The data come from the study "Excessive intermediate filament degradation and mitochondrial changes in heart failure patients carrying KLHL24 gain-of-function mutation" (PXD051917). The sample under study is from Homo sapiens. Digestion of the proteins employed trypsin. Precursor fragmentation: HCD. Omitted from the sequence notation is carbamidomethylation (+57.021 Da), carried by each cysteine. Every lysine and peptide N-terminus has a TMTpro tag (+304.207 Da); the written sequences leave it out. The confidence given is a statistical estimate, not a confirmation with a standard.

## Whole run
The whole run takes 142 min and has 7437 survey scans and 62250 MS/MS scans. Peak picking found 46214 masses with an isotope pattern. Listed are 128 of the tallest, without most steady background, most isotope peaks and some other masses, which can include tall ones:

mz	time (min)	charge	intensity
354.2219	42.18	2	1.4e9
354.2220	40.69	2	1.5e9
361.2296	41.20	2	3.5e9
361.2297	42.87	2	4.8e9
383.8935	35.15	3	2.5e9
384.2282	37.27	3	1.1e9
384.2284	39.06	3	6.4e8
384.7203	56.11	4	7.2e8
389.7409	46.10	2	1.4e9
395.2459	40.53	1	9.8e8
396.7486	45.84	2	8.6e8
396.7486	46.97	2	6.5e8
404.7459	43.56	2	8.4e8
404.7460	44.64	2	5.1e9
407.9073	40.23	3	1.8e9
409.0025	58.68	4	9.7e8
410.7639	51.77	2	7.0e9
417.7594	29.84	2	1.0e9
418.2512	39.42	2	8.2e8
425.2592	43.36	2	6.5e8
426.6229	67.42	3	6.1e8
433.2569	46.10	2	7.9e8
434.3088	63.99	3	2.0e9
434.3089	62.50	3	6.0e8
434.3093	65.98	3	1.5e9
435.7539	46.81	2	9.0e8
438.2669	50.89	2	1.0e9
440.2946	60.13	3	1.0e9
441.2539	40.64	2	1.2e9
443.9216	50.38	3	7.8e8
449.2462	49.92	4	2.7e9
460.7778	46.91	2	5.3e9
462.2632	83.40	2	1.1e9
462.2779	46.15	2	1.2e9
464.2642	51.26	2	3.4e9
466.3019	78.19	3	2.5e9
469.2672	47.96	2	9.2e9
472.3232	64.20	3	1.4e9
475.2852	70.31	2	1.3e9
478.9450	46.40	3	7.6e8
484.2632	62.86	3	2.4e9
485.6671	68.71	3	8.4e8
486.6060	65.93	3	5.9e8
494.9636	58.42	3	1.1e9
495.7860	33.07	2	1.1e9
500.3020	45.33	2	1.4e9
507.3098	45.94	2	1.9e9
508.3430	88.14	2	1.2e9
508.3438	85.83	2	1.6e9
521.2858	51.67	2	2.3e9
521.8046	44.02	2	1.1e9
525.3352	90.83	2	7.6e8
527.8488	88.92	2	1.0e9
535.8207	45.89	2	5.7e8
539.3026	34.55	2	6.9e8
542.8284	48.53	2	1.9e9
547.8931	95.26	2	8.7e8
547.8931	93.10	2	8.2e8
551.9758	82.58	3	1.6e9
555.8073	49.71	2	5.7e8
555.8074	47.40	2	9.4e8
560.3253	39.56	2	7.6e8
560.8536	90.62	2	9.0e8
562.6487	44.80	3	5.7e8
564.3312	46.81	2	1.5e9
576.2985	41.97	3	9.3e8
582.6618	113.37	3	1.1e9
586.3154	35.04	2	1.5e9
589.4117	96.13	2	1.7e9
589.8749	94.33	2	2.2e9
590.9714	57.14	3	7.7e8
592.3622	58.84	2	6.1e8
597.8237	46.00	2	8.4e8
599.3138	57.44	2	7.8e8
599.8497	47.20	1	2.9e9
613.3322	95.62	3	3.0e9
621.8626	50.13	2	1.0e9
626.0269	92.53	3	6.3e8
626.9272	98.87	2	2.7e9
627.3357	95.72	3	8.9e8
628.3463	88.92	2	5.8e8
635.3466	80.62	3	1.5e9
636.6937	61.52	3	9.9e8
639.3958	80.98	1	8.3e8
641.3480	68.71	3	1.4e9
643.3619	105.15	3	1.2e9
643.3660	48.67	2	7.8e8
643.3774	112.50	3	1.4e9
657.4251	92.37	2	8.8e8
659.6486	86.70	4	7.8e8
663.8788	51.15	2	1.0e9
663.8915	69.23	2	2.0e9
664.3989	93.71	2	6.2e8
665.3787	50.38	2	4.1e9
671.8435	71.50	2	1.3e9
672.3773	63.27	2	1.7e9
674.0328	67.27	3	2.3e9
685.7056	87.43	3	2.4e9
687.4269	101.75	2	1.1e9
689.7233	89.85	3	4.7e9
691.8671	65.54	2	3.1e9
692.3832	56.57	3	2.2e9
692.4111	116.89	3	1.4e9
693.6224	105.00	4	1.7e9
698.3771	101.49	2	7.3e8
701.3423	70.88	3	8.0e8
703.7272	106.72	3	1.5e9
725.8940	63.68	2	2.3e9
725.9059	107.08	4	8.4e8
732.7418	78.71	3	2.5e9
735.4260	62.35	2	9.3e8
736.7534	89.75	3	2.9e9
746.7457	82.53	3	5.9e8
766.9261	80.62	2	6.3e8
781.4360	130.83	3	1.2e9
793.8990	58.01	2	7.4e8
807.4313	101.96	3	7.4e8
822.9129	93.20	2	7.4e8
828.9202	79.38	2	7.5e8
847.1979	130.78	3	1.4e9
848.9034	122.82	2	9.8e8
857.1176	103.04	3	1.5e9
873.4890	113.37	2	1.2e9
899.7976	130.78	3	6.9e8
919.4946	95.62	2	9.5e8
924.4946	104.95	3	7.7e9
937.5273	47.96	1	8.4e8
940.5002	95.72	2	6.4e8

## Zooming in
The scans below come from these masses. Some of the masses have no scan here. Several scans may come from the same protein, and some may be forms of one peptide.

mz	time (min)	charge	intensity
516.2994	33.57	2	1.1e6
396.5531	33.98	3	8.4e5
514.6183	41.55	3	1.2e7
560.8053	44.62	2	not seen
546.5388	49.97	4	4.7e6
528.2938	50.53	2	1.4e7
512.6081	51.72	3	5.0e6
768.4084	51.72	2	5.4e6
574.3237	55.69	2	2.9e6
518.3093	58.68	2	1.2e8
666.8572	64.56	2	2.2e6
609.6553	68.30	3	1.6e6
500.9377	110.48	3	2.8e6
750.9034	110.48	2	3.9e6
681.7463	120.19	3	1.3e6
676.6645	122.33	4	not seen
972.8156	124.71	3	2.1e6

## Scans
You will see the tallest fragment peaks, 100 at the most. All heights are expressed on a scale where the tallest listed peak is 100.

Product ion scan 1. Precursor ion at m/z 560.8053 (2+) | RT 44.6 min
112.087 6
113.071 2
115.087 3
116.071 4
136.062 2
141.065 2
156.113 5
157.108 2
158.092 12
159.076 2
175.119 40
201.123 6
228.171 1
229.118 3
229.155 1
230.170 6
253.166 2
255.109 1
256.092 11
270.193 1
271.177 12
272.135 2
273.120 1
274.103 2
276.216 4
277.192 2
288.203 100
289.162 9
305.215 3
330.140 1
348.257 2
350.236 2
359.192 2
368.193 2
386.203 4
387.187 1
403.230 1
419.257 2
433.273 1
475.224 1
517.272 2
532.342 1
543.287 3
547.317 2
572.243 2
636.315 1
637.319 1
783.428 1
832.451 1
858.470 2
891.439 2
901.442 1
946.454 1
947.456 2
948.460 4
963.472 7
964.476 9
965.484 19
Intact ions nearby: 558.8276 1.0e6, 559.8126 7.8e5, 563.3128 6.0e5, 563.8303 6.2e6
Interpretation: NLNGAGDR
Match probability: 0.95
Ions assigned: 175.12 -> y1, 158.09 -> y1-NH3, 112.09 -> imm R-NH3, 305.22 -> whole tag, 272.14 -> y2-H2O, 419.26 -> b1, 157.11 -> y1-H2O, 572.24 -> y6-NH3, 475.22 -> y5, 532.34 -> b2, 273.12 -> y2-NH3, 330.14 -> y3-NH3

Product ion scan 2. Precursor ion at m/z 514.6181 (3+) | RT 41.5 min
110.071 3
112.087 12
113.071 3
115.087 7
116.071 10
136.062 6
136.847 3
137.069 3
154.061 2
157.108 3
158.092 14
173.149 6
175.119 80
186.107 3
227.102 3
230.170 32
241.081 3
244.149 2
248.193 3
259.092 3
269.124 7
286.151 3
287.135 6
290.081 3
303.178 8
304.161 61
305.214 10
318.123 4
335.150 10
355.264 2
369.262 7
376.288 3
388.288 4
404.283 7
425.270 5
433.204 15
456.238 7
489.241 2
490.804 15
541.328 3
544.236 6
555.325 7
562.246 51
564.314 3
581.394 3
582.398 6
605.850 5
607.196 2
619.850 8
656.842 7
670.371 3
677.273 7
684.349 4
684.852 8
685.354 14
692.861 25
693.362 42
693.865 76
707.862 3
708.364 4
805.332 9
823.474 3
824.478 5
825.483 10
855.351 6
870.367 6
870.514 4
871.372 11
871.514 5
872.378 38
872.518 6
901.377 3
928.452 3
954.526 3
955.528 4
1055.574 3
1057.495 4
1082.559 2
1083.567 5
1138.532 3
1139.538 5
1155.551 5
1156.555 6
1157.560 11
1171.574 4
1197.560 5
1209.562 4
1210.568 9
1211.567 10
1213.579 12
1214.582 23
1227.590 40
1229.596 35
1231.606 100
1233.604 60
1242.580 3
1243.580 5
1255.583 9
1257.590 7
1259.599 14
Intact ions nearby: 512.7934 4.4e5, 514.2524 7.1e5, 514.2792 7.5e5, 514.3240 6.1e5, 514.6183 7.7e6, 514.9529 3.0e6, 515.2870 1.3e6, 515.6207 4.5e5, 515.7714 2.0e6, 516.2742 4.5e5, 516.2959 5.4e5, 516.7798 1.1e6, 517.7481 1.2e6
Interpretation: KQDEEER
Match probability: 0.99
Ions assigned: 175.12 -> y1, 304.16 -> y2, 562.25 -> y4, 490.80 -> b3++, 433.20 -> y3, 158.09 -> y1-NH3, 112.09 -> imm R-NH3, 305.21 -> whole tag, 805.33 -> y6, 619.85 -> b5++, 555.33 -> b4++, 677.27 -> y5, 369.26 -> b1++, 287.14 -> y2-NH3, 544.24 -> y4-H2O, 286.15 -> y2-H2O, 157.11 -> y1-H2O

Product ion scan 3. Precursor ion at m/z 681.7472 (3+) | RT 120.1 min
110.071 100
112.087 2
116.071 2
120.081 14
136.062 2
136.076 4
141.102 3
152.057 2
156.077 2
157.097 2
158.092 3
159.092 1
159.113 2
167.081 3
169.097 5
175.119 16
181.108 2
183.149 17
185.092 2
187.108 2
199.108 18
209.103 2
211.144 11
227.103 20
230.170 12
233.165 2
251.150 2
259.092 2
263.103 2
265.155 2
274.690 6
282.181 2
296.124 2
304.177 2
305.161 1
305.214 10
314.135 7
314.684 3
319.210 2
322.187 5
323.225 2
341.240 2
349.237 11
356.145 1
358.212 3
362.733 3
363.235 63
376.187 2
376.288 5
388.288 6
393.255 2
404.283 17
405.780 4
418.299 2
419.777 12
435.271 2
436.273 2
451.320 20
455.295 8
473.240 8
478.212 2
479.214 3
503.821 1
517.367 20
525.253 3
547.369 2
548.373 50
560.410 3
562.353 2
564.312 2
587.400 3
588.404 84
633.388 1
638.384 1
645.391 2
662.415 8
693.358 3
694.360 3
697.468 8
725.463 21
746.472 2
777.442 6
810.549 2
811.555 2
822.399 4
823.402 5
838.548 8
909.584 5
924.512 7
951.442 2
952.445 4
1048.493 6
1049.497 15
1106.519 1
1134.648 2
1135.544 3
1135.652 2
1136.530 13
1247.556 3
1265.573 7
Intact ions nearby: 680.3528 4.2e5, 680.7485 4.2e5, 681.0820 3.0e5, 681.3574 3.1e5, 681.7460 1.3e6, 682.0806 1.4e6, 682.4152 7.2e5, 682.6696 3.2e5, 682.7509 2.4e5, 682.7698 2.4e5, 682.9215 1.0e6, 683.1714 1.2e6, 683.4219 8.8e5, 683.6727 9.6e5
Interpretation: VLAHLAPLFDNPK
Match probability: 0.99
Ions assigned: 110.07 -> imm H, 588.40 -> b3, 363.24 -> b4++, 548.37 -> y2, 725.46 -> b4, 517.37 -> b2, 451.32 -> y1, 404.28 -> b1, 183.15 -> internal PL-CO, 120.08 -> imm F, 419.78 -> b5++, 211.14 -> internal PL, 305.21 -> whole tag, 455.30 -> b6++, 473.24 -> internal PLFD, 662.42 -> y3, 697.47 -> a4, 838.55 -> b5, 924.51 -> y5, 777.44 -> y4, 274.69 -> y2++, 376.29 -> a1, 909.58 -> b6, 169.10 -> internal AP, 322.19 -> internal LAH, 560.41 -> a3, 141.10 -> internal AP-CO, 358.21 -> internal PLF, 1135.65 -> y7 M+1, 263.10 -> internal FD, 1134.65 -> y7, 209.10 -> internal AH, 251.15 -> internal HL, 282.18 -> internal LAP, 645.39 -> y3-NH3, 376.19 -> internal LFD, 181.11 -> internal AH-CO, 810.55 -> a5, 435.27 -> internal LAHL, 503.82 -> b7++

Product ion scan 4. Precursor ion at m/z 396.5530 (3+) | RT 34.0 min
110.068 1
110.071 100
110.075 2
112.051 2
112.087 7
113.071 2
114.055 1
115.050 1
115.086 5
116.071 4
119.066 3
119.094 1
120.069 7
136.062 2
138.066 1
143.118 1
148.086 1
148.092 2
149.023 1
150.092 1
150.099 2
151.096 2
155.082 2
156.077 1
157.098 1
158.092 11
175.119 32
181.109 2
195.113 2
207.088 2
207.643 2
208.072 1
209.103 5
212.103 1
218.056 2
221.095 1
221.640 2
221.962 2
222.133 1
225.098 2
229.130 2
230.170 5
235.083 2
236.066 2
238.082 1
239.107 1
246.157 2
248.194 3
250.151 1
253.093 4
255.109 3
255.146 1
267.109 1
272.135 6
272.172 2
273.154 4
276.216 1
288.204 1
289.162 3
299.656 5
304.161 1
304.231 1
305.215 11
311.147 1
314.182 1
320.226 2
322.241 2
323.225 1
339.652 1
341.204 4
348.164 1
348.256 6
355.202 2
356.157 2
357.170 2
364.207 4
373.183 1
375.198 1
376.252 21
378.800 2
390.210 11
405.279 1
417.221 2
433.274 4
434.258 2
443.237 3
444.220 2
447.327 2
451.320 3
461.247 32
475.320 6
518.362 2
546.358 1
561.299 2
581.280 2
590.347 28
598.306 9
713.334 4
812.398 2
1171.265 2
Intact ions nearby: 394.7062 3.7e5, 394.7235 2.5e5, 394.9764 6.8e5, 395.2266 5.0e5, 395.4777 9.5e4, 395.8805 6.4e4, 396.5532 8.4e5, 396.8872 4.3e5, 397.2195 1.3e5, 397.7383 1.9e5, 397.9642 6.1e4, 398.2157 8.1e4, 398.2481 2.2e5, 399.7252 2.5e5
Interpretation: AVDHATNR
Match probability: 0.99
Ions assigned: 110.07 -> imm H, 175.12 -> y1, 461.25 -> y4, 590.35 -> b3, 376.25 -> b1, 390.21 -> y3, 158.09 -> y1-NH3, 305.22 -> whole tag, 598.31 -> y5, 112.09 -> imm R-NH3, 272.14 -> y2-NH3, 475.32 -> b2, 348.26 -> a1, 299.66 -> y5++, 209.10 -> internal HA, 253.09 -> internal DH, 713.33 -> y6, 364.21 -> b4++, 289.16 -> y2, 443.24 -> y4-H2O, 444.22 -> y4-NH3, 181.11 -> internal HA-CO, 355.20 -> b4-H2O++, 812.40 -> y7, 357.17 -> y6++, 581.28 -> y5-NH3, 225.10 -> internal DH-CO, 447.33 -> a2, 373.18 -> y3-NH3, 348.16 -> y6-H2O++

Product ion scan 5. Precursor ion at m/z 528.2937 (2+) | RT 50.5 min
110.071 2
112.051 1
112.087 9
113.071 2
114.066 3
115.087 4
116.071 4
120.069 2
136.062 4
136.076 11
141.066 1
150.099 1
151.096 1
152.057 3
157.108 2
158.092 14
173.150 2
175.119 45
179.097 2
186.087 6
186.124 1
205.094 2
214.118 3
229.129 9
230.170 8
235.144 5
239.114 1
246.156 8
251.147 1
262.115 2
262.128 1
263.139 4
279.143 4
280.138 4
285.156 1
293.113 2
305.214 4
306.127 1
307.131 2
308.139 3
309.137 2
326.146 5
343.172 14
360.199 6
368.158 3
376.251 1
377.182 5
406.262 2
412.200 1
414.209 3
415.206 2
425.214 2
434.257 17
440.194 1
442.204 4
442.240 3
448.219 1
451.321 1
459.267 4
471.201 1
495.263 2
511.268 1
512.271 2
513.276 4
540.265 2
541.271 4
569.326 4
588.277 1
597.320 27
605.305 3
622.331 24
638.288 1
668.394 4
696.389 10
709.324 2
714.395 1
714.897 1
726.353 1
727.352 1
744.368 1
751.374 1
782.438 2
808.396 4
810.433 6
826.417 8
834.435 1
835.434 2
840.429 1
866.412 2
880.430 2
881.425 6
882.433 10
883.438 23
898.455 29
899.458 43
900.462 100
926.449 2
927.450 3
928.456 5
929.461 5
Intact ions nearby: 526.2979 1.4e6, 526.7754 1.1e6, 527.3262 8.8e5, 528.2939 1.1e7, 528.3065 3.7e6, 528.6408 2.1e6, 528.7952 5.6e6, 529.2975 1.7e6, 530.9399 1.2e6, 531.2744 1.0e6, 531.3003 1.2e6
Interpretation: IYDGGAR
Match probability: 0.80
Ions assigned: 175.12 -> y1, 343.17 -> y4-NH3, 158.09 -> y1-NH3, 136.08 -> imm Y, 696.39 -> b3, 229.13 -> y2-NH3, 112.09 -> imm R-NH3, 246.16 -> y2, 810.43 -> b5, 186.09 -> internal GGA, 360.20 -> y4, 668.39 -> a3, 305.21 -> whole tag, 157.11 -> y1-H2O, 782.44 -> a5, 638.29 -> y6

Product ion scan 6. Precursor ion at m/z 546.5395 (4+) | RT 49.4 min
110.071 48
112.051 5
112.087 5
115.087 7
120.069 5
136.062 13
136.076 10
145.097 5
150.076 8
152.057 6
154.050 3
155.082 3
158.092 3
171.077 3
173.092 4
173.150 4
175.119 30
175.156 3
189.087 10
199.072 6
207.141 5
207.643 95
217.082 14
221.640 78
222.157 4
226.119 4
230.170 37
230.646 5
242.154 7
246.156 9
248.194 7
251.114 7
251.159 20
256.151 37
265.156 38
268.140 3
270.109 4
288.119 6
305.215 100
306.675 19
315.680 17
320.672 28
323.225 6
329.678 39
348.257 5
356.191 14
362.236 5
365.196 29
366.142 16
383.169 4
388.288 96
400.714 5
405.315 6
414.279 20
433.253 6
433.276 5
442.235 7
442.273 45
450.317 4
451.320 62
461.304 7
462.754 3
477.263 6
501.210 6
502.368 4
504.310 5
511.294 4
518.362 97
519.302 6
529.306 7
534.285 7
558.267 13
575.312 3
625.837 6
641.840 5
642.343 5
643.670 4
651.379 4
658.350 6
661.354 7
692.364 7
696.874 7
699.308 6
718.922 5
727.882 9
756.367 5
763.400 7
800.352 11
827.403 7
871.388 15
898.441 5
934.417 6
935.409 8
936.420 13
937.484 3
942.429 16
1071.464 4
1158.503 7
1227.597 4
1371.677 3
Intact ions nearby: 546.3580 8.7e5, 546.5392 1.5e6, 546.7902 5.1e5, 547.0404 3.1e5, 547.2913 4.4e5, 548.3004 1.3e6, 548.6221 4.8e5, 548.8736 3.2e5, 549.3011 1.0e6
Interpretation: no reliable match

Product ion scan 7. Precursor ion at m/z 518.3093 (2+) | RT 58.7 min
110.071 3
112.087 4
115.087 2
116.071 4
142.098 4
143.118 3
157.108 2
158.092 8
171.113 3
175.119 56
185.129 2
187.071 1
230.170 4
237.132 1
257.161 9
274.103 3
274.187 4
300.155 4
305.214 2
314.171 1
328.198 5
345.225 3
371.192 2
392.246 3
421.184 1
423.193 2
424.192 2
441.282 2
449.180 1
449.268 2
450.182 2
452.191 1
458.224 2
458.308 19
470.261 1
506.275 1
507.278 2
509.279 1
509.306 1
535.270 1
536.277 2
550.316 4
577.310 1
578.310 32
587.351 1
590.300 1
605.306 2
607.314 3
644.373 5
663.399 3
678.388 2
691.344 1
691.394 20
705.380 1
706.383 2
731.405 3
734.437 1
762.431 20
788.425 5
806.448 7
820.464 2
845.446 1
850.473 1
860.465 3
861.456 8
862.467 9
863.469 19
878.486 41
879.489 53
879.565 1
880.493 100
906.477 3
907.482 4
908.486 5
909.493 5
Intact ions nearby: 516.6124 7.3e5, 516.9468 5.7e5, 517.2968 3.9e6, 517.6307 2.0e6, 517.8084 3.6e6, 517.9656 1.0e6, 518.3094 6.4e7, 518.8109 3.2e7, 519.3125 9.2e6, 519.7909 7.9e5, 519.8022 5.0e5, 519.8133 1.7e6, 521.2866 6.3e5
Interpretation: SGELAVR
Match probability: 0.99
Ions assigned: 175.12 -> y1, 578.31 -> b3, 691.39 -> b4, 762.43 -> b5, 458.31 -> y4, 257.16 -> y2-NH3, 158.09 -> y1-NH3, 328.20 -> y3-NH3, 644.37 -> y6, 112.09 -> imm R-NH3, 274.19 -> y2, 300.16 -> internal GEL, 550.32 -> a3, 345.23 -> y3, 392.25 -> b1, 663.40 -> a4, 371.19 -> internal GELA, 449.27 -> b2, 305.21 -> whole tag, 441.28 -> y4-NH3, 157.11 -> y1-H2O, 509.31 -> precursor-H2O++, 314.17 -> internal ELA, 734.44 -> a5, 587.35 -> y5

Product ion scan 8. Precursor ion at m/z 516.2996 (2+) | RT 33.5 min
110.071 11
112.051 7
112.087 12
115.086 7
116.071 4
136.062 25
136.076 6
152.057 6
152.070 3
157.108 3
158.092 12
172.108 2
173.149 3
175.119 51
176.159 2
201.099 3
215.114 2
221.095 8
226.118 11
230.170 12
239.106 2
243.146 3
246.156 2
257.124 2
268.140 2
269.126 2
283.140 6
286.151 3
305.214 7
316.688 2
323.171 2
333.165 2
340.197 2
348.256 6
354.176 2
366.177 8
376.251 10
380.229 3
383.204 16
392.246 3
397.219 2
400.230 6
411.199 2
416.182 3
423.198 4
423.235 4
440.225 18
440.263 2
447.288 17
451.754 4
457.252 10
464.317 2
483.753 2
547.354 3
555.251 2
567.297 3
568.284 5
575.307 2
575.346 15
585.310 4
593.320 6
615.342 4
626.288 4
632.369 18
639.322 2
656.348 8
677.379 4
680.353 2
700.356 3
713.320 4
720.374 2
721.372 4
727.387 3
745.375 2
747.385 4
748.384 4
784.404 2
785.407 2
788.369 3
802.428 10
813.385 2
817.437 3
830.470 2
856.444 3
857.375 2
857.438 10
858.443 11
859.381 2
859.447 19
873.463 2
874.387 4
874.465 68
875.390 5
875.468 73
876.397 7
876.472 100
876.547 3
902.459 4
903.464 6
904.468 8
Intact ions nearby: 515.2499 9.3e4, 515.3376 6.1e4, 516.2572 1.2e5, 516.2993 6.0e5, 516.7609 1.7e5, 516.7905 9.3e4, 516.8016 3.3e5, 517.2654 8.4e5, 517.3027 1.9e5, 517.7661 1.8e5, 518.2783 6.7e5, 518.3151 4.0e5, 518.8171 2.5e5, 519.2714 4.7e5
Interpretation: AAQGPQR
Match probability: 0.95
Ions assigned: 175.12 -> y1, 440.23 -> y4-NH3, 632.37 -> b4, 447.29 -> b2, 383.20 -> y3-NH3, 575.35 -> b3, 158.09 -> y1-NH3, 112.09 -> imm R-NH3, 376.25 -> b1, 457.25 -> y4, 656.35 -> y6, 305.21 -> whole tag, 283.14 -> internal QGP, 400.23 -> y3, 348.26 -> a1, 568.28 -> y5-NH3, 615.34 -> b4-NH3, 585.31 -> y5, 547.35 -> a3, 286.15 -> y2-NH3, 157.11 -> y1-H2O, 639.32 -> y6-NH3, 354.18 -> internal AQGP, 411.20 -> internal QGPQ, 257.12 -> internal AQG

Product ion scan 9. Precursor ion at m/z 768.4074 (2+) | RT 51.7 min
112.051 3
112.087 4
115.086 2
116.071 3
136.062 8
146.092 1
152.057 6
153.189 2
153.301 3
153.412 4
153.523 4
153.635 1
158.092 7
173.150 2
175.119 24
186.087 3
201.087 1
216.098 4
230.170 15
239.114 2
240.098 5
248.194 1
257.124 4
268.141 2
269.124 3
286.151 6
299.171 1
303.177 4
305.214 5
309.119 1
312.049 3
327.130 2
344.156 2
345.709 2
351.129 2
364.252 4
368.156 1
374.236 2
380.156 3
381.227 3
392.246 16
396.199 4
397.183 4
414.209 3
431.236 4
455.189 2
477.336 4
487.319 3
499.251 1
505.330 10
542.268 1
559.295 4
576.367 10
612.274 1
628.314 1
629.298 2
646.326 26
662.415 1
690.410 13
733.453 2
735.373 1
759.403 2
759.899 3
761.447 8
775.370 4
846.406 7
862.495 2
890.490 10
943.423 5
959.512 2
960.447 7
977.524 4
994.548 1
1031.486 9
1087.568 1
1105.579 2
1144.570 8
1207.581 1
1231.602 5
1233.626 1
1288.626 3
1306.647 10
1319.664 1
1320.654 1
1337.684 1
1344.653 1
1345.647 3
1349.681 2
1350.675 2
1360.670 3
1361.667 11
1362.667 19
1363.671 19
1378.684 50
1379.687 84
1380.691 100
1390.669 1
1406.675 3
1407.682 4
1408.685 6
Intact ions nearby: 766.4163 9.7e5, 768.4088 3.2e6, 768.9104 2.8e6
Interpretation: SLANAESQQQR
Match probability: 0.99
Ions assigned: 646.33 -> y5, 175.12 -> y1, 392.25 -> b1, 690.41 -> b4, 576.37 -> b3, 505.33 -> b2, 890.49 -> b6, 1031.49 -> y9, 761.45 -> b5, 1144.57 -> y10, 158.09 -> y1-NH3, 846.41 -> y7, 960.45 -> y8, 286.15 -> y2-NH3, 305.21 -> whole tag, 943.42 -> y8-NH3, 303.18 -> y2, 559.30 -> y4, 257.12 -> internal ANA, 431.24 -> y3, 112.09 -> imm R-NH3, 775.37 -> y6, 364.25 -> a1, 977.52 -> b7, 477.34 -> a2, 414.21 -> y3-NH3, 759.90 -> precursor-NH3++, 487.32 -> b2-H2O, 344.16 -> internal SQQ, 862.50 -> a6, 733.45 -> a5, 629.30 -> y5-NH3, 1105.58 -> b8, 759.40 -> precursor-H2O++, 959.51 -> b7-H2O, 628.31 -> y5-H2O, 1087.57 -> b8-H2O, 542.27 -> y4-NH3, 662.42 -> a4, 299.17 -> internal LAN

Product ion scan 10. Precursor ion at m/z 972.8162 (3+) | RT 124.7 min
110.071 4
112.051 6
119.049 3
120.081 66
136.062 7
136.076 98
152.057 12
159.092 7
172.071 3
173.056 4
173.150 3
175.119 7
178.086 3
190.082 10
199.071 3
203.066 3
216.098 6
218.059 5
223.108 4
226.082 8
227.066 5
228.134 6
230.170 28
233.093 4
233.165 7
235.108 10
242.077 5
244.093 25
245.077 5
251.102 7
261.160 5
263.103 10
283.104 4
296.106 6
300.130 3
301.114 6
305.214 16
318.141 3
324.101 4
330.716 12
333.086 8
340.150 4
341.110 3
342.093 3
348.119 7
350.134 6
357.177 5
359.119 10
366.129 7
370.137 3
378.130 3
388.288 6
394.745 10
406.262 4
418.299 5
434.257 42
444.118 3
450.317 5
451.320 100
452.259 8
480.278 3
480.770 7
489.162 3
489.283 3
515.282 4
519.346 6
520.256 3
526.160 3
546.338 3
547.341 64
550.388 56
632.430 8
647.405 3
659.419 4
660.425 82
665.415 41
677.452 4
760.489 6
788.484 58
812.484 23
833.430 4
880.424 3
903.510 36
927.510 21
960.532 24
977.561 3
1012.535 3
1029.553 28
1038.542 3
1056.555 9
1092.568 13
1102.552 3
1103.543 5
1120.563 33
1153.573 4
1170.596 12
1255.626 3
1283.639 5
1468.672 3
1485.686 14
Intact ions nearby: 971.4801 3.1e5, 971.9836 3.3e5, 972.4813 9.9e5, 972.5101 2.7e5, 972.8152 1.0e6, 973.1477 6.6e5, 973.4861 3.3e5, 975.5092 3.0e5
Interpretation: ELLQDGCYSDFLNEDFDVK as its M+1 isotope
Match probability: 0.99
Ions assigned: 451.32 -> y1, 136.08 -> imm Y, 660.43 -> b3, 120.08 -> imm F, 547.34 -> b2, 788.48 -> b4, 550.39 -> y2, 434.26 -> b1, 665.42 -> y3, 903.51 -> b5, 1120.56 -> b7, 244.09 -> internal QD, 960.53 -> b6, 812.48 -> y4, 927.51 -> y5, 305.21 -> whole tag, 1485.69 -> b10, 1092.57 -> a7, 1170.60 -> y7, 359.12 -> internal NED, 235.11 -> internal DF-CO, 263.10 -> internal DF, 1056.56 -> y6, 632.43 -> a3, 333.09 -> internal DGC, 366.13 -> internal YSD, 348.12 -> internal YSD-H2O, 233.17 -> internal FL-CO, 251.10 -> internal YS, 350.13 -> internal SDF, 301.11 -> internal QDG, 228.13 -> internal LN, 216.10 -> internal QD-CO, 296.11 -> internal CY-CO, 519.35 -> a2, 760.49 -> a4, 357.18 -> internal LQD, 218.06 -> internal GC, 227.07 -> internal ED-H2O, 1103.54 -> b7-NH3, 245.08 -> internal ED, 261.16 -> internal FL, 406.26 -> a1, 1153.57 -> y7-NH3, 223.11 -> internal YS-CO, 173.06 -> internal DG, 233.09 -> internal YS-H2O, 324.10 -> internal CY, 1102.55 -> b7-H2O, 526.16 -> internal CYSD, 203.07 -> internal SD, 1038.54 -> y6-H2O, 378.13 -> internal DFD, 647.41 -> y3-H2O, 341.11 -> internal NED-H2O

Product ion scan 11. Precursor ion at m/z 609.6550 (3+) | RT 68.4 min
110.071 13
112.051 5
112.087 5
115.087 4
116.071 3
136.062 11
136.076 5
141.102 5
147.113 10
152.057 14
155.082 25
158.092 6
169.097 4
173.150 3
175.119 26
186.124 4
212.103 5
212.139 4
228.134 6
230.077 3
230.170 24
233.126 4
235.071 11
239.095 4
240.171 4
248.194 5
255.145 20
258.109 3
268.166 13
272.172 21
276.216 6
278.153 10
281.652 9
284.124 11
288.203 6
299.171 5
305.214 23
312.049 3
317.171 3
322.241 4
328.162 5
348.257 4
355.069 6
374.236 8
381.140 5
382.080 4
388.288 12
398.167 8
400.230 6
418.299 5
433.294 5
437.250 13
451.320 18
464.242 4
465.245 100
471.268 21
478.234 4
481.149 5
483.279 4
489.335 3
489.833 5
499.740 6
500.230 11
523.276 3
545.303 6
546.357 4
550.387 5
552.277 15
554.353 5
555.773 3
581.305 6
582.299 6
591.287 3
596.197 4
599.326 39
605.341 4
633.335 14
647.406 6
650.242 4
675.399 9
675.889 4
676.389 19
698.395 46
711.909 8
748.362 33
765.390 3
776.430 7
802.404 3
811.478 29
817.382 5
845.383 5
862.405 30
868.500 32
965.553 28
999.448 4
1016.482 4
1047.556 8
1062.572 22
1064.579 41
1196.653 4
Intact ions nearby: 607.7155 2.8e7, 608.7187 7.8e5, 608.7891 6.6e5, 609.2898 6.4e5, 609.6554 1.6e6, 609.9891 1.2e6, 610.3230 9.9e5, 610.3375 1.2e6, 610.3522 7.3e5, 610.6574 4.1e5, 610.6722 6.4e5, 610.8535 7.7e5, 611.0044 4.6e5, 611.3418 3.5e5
Interpretation: CPADNPGLVQAQPR
Match probability: 0.99
Ions assigned: 465.25 -> b1, 698.40 -> y6, 599.33 -> y5, 748.36 -> b4, 868.50 -> y8, 862.41 -> b5, 811.48 -> y7, 965.55 -> y9, 175.12 -> y1, 155.08 -> internal PG, 305.21 -> whole tag, 1062.57 -> y10-NH3, 272.17 -> y2, 471.27 -> y4, 255.15 -> y2-NH3, 633.34 -> b3, 437.25 -> a1, 268.17 -> internal PGL, 284.12 -> internal PAD, 398.17 -> internal PADN, 582.30 -> y5-NH3, 228.13 -> internal VQ, 158.09 -> y1-NH3, 400.23 -> y3, 112.09 -> imm R-NH3, 845.38 -> b5-NH3, 299.17 -> internal VQA, 328.16 -> internal QAQ, 212.10 -> internal NP, 141.10 -> internal PA-CO, 999.45 -> b7-NH3, 1016.48 -> b7, 483.28 -> y9++, 605.34 -> a3, 169.10 -> internal PA, 230.08 -> internal DN

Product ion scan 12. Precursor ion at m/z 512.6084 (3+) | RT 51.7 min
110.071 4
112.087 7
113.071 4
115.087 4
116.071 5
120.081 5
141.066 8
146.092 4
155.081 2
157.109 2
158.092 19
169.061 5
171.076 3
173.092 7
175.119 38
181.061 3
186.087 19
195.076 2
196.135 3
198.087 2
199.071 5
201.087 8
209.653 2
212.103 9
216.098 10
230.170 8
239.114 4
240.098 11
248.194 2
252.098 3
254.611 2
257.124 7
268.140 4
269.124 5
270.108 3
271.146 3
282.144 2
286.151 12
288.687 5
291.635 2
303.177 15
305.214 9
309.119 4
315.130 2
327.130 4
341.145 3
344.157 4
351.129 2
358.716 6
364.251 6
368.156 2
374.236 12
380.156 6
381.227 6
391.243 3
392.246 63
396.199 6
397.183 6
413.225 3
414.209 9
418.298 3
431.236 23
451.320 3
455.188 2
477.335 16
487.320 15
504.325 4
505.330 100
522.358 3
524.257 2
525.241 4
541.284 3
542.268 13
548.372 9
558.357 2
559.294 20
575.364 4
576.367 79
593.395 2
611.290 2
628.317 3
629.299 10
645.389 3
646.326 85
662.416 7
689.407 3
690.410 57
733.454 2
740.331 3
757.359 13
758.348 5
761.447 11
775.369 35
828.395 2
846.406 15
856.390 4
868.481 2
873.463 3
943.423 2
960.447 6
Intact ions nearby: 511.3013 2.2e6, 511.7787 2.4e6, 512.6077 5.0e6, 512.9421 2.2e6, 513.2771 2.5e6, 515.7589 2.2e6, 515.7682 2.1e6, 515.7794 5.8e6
Same neutral mass as scan 9, in a different charge state and at about the same time. The peaks in common include that scan's y1, y2, y3, y4, y5, y6, y7 and y8.
Interpretation: SLANAESQQQR
Match probability: 0.99
Ions assigned: 505.33 -> b2, 646.33 -> y5, 576.37 -> b3, 392.25 -> b1, 690.41 -> b4, 175.12 -> y1, 775.37 -> y6, 431.24 -> y3, 559.29 -> y4, 158.09 -> y1-NH3, 186.09 -> internal AN, 477.34 -> a2, 487.32 -> b2-H2O, 846.41 -> y7, 303.18 -> y2, 757.36 -> y6-H2O, 542.27 -> y4-NH3, 286.15 -> y2-NH3, 761.45 -> b5, 216.10 -> internal SQ, 629.30 -> y5-NH3, 414.21 -> y3-NH3, 305.21 -> whole tag, 548.37 -> a3, 201.09 -> internal AE, 662.42 -> a4, 173.09 -> internal AE-CO, 112.09 -> imm R-NH3, 257.12 -> internal QQ, 364.25 -> a1, 960.45 -> y8, 758.35 -> y6-NH3, 344.16 -> internal SQQ, 413.23 -> y3-H2O, 541.28 -> y4-H2O, 628.32 -> y5-H2O, 873.46 -> b6-NH3, 733.45 -> a5, 828.40 -> y7-H2O, 315.13 -> internal NAE, 943.42 -> y8-NH3, 198.09 -> internal SQ-H2O, 558.36 -> b3-H2O, 157.11 -> y1-H2O

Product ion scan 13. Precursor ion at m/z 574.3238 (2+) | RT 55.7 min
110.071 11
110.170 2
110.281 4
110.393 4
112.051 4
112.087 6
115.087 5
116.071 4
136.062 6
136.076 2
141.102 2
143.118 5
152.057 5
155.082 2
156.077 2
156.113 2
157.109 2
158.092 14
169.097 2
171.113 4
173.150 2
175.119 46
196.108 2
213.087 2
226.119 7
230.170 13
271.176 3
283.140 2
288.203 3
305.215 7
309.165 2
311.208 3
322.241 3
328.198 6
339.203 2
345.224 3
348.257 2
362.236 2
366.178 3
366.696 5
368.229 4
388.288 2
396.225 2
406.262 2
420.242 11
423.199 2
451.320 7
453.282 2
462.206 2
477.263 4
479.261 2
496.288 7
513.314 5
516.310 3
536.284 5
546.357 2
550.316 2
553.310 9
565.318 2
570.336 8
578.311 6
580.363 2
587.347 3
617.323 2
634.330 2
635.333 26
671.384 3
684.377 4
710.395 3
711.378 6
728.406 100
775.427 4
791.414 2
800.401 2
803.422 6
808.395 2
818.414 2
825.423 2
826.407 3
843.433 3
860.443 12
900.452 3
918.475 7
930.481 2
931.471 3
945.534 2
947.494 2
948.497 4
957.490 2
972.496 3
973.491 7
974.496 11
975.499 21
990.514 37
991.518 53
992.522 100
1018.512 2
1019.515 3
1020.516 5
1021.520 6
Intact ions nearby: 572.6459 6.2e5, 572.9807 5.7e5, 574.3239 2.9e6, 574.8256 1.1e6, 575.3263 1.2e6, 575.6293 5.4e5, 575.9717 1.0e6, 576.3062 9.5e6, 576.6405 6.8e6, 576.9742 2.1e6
Interpretation: DGTGPAGLR
Match probability: 0.99
Ions assigned: 728.41 -> y8, 175.12 -> y1, 635.33 -> b4, 158.09 -> y1-NH3, 860.44 -> b7, 420.24 -> b1, 553.31 -> y6-NH3, 570.34 -> y6, 305.22 -> whole tag, 496.29 -> y5-NH3, 226.12 -> internal GPA, 112.09 -> imm R-NH3, 803.42 -> b6, 711.38 -> y8-NH3, 328.20 -> y3-NH3, 578.31 -> b3, 513.31 -> y5, 775.43 -> a6, 477.26 -> b2, 710.40 -> y8-H2O, 271.18 -> y2-NH3, 345.22 -> y3, 671.38 -> y7, 288.20 -> y2, 550.32 -> a3, 339.20 -> internal PAGL, 617.32 -> b4-H2O, 157.11 -> y1-H2O, 283.14 -> internal GPAG, 565.32 -> precursor-H2O++

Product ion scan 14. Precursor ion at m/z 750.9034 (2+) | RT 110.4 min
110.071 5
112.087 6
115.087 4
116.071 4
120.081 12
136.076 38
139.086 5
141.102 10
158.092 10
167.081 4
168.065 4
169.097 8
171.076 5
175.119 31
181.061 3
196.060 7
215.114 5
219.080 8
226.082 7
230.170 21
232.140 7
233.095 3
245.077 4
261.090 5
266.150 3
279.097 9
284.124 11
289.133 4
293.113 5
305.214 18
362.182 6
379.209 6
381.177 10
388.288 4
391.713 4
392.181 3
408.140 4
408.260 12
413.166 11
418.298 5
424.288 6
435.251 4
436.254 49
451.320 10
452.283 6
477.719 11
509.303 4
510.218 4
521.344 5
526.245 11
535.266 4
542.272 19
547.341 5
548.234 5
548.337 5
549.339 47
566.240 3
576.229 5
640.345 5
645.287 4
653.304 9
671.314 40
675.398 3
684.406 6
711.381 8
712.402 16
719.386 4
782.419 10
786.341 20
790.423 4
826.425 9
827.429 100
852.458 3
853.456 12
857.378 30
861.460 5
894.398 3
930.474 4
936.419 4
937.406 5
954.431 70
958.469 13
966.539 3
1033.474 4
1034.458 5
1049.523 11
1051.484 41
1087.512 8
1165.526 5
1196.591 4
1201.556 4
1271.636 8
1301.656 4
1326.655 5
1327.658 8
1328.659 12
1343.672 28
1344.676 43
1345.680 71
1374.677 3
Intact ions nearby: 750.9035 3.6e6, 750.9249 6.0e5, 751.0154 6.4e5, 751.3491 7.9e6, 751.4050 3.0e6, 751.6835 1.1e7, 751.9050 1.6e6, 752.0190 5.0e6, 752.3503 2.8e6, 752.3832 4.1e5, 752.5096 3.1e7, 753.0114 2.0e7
Interpretation: FGMAAALAGTMR
Match probability: 0.90
Ions assigned: 175.12 -> y1, 305.21 -> whole tag, 853.46 -> b6, 120.08 -> imm F, 1049.52 -> y11, 158.09 -> y1-NH3, 782.42 -> b5, 711.38 -> b4, 112.09 -> imm R-NH3, 452.28 -> b1, 424.29 -> a1, 640.35 -> b3, 861.46 -> y9, 790.42 -> y8, 289.13 -> y2-NH3, 535.27 -> y5, 509.30 -> b2, 719.39 -> y7, 966.54 -> b7
Further peaks fit a co-eluting peptide: MLYDMENPPADEYFGR, 3+, precursor 751.35. Ions: 232.14 -> y2, 379.21 -> y3, 542.27 -> y4, 549.34 -> b2, 671.31 -> y5, 712.40 -> b3, 786.34 -> y6, 827.43 -> b4, 857.38 -> y7, 954.43 -> y8, 958.47 -> b5, 1051.48 -> y9, 1087.51 -> b6, 1165.53 -> y10, 1201.56 -> b7

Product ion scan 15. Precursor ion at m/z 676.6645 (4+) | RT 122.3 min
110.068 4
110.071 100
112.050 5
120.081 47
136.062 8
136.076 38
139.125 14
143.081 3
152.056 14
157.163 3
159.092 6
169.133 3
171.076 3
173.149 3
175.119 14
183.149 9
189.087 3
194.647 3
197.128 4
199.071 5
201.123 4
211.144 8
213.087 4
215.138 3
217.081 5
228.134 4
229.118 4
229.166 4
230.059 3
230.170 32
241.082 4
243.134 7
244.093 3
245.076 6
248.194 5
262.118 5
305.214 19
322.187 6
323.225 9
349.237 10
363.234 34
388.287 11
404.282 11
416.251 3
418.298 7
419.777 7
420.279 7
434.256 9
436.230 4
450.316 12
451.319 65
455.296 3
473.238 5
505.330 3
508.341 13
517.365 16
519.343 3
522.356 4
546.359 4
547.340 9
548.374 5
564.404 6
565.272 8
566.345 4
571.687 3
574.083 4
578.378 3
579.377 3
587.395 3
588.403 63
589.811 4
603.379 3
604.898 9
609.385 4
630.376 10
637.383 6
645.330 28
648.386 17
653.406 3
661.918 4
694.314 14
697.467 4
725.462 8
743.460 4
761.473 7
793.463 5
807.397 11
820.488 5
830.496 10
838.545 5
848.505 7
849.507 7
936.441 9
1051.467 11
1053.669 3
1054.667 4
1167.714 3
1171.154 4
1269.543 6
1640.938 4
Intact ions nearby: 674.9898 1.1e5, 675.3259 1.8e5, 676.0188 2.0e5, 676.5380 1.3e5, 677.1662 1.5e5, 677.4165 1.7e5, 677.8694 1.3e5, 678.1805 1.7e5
Relative to scan 3, this peptide measures about 660.41 Da heavier. Shared peaks include that scan's b2, b3, b4, b4++, b5, b5++, b6++ and y1. Shifted by that mass, divided by the ion's charge: scan 3's y2++ to 604.90 (y5++ here).
Interpretation: VLAHLAPLFDNPKLDK
Match probability: 0.99
Ions assigned: 110.07 -> imm H, 451.32 -> y1, 588.40 -> b3, 120.08 -> imm F, 363.23 -> b4++, 305.21 -> whole tag, 517.37 -> b2, 404.28 -> b1, 604.90 -> y5++, 725.46 -> b4, 420.28 -> b5++ M+1, 419.78 -> b5++, 849.51 -> y9++, 322.19 -> internal LAH, 838.55 -> b5, 473.24 -> internal PLFD, 566.35 -> y2, 661.92 -> y6++, 697.47 -> a4, 455.30 -> b6++, 653.41 -> y6-NH3++

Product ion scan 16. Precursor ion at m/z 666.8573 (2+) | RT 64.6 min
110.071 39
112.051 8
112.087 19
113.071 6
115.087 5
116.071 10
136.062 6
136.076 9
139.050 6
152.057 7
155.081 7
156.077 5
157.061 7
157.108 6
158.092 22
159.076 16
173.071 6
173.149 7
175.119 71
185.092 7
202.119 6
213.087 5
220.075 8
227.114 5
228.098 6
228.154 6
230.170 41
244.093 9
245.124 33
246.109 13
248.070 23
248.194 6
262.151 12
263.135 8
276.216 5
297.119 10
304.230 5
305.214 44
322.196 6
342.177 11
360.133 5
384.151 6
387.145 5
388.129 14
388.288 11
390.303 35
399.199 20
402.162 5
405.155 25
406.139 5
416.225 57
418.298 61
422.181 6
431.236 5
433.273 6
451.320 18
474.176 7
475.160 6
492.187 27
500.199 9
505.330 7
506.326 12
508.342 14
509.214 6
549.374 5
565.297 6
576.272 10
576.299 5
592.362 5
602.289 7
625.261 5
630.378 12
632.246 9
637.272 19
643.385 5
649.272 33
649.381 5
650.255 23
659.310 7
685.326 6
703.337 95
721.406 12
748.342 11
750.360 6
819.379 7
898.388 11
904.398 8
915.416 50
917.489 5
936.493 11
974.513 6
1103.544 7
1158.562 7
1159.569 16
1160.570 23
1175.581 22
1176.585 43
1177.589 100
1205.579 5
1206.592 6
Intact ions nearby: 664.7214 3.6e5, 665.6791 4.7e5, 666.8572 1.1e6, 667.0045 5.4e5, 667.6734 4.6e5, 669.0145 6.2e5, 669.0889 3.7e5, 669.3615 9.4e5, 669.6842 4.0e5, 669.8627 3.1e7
Interpretation: LPDTGEGPSR
Match probability: 0.99
Ions assigned: 703.34 -> y7, 175.12 -> y1, 418.30 -> b1, 416.23 -> y4, 915.42 -> y9, 305.21 -> whole tag, 390.30 -> a1, 245.12 -> y2-NH3, 158.09 -> y1-NH3, 399.20 -> y4-NH3, 112.09 -> imm R-NH3, 630.38 -> b3, 262.15 -> y2, 342.18 -> y3-NH3, 898.39 -> y9-NH3, 244.09 -> internal GEG, 500.20 -> internal PDTGE, 602.29 -> y6, 157.11 -> y1-H2O, 974.51 -> b7, 685.33 -> y7-H2O, 917.49 -> b6

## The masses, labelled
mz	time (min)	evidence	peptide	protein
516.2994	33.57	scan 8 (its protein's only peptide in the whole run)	AAQGPQR	SPTY2D1 (rests on one peptide)
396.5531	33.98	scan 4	AVDHATNR	ACADVL
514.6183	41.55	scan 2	KQDEEER	CTR9
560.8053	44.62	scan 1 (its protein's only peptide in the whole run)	NLNGAGDR	PATL1 (rests on one peptide)
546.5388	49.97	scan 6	no label	-
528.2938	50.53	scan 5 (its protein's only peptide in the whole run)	IYDGGAR (uncertain)	CLDN18, if the peptide is right (rests on one peptide)
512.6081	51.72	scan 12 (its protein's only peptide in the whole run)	SLANAESQQQR	GPN1 (rests on one peptide)
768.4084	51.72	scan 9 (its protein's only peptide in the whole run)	SLANAESQQQR	GPN1 (rests on one peptide)
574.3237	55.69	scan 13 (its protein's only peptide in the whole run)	DGTGPAGLR	PHAF1 (rests on one peptide)
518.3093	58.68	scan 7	SGELAVR	ACADVL
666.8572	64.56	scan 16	LPDTGEGPSR	TNS3
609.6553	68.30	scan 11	CPADNPGLVQAQPR	TNS3
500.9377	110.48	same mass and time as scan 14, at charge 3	FGMAAALAGTMR	ACADVL
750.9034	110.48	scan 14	FGMAAALAGTMR	ACADVL
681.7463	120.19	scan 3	VLAHLAPLFDNPK	INTS3
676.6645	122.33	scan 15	VLAHLAPLFDNPKLDK	INTS3
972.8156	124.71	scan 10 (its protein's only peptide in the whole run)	ELLQDGCYSDFLNEDFDVK as its M+1 isotope	COG5 (rests on one peptide)

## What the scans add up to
- Scans 3 and 15: 2 peptides of Integrator complex subunit 3 (INTS3, Q68E01). These scans cover residues 469-484 of its 1043 residues.
- Scans 4, 7 and 14: 3 peptides of Very long-chain specific acyl-CoA dehydrogenase, mitochondrial (ACADVL, P49748). These scans cover residues 342-353, 359-366 and 532-538 of its 655 residues.
- Scans 11 and 16: 2 peptides of Tensin-3 (TNS3, Q68CZ2). These scans cover residues 615-628 and 746-755 of its 1445 residues.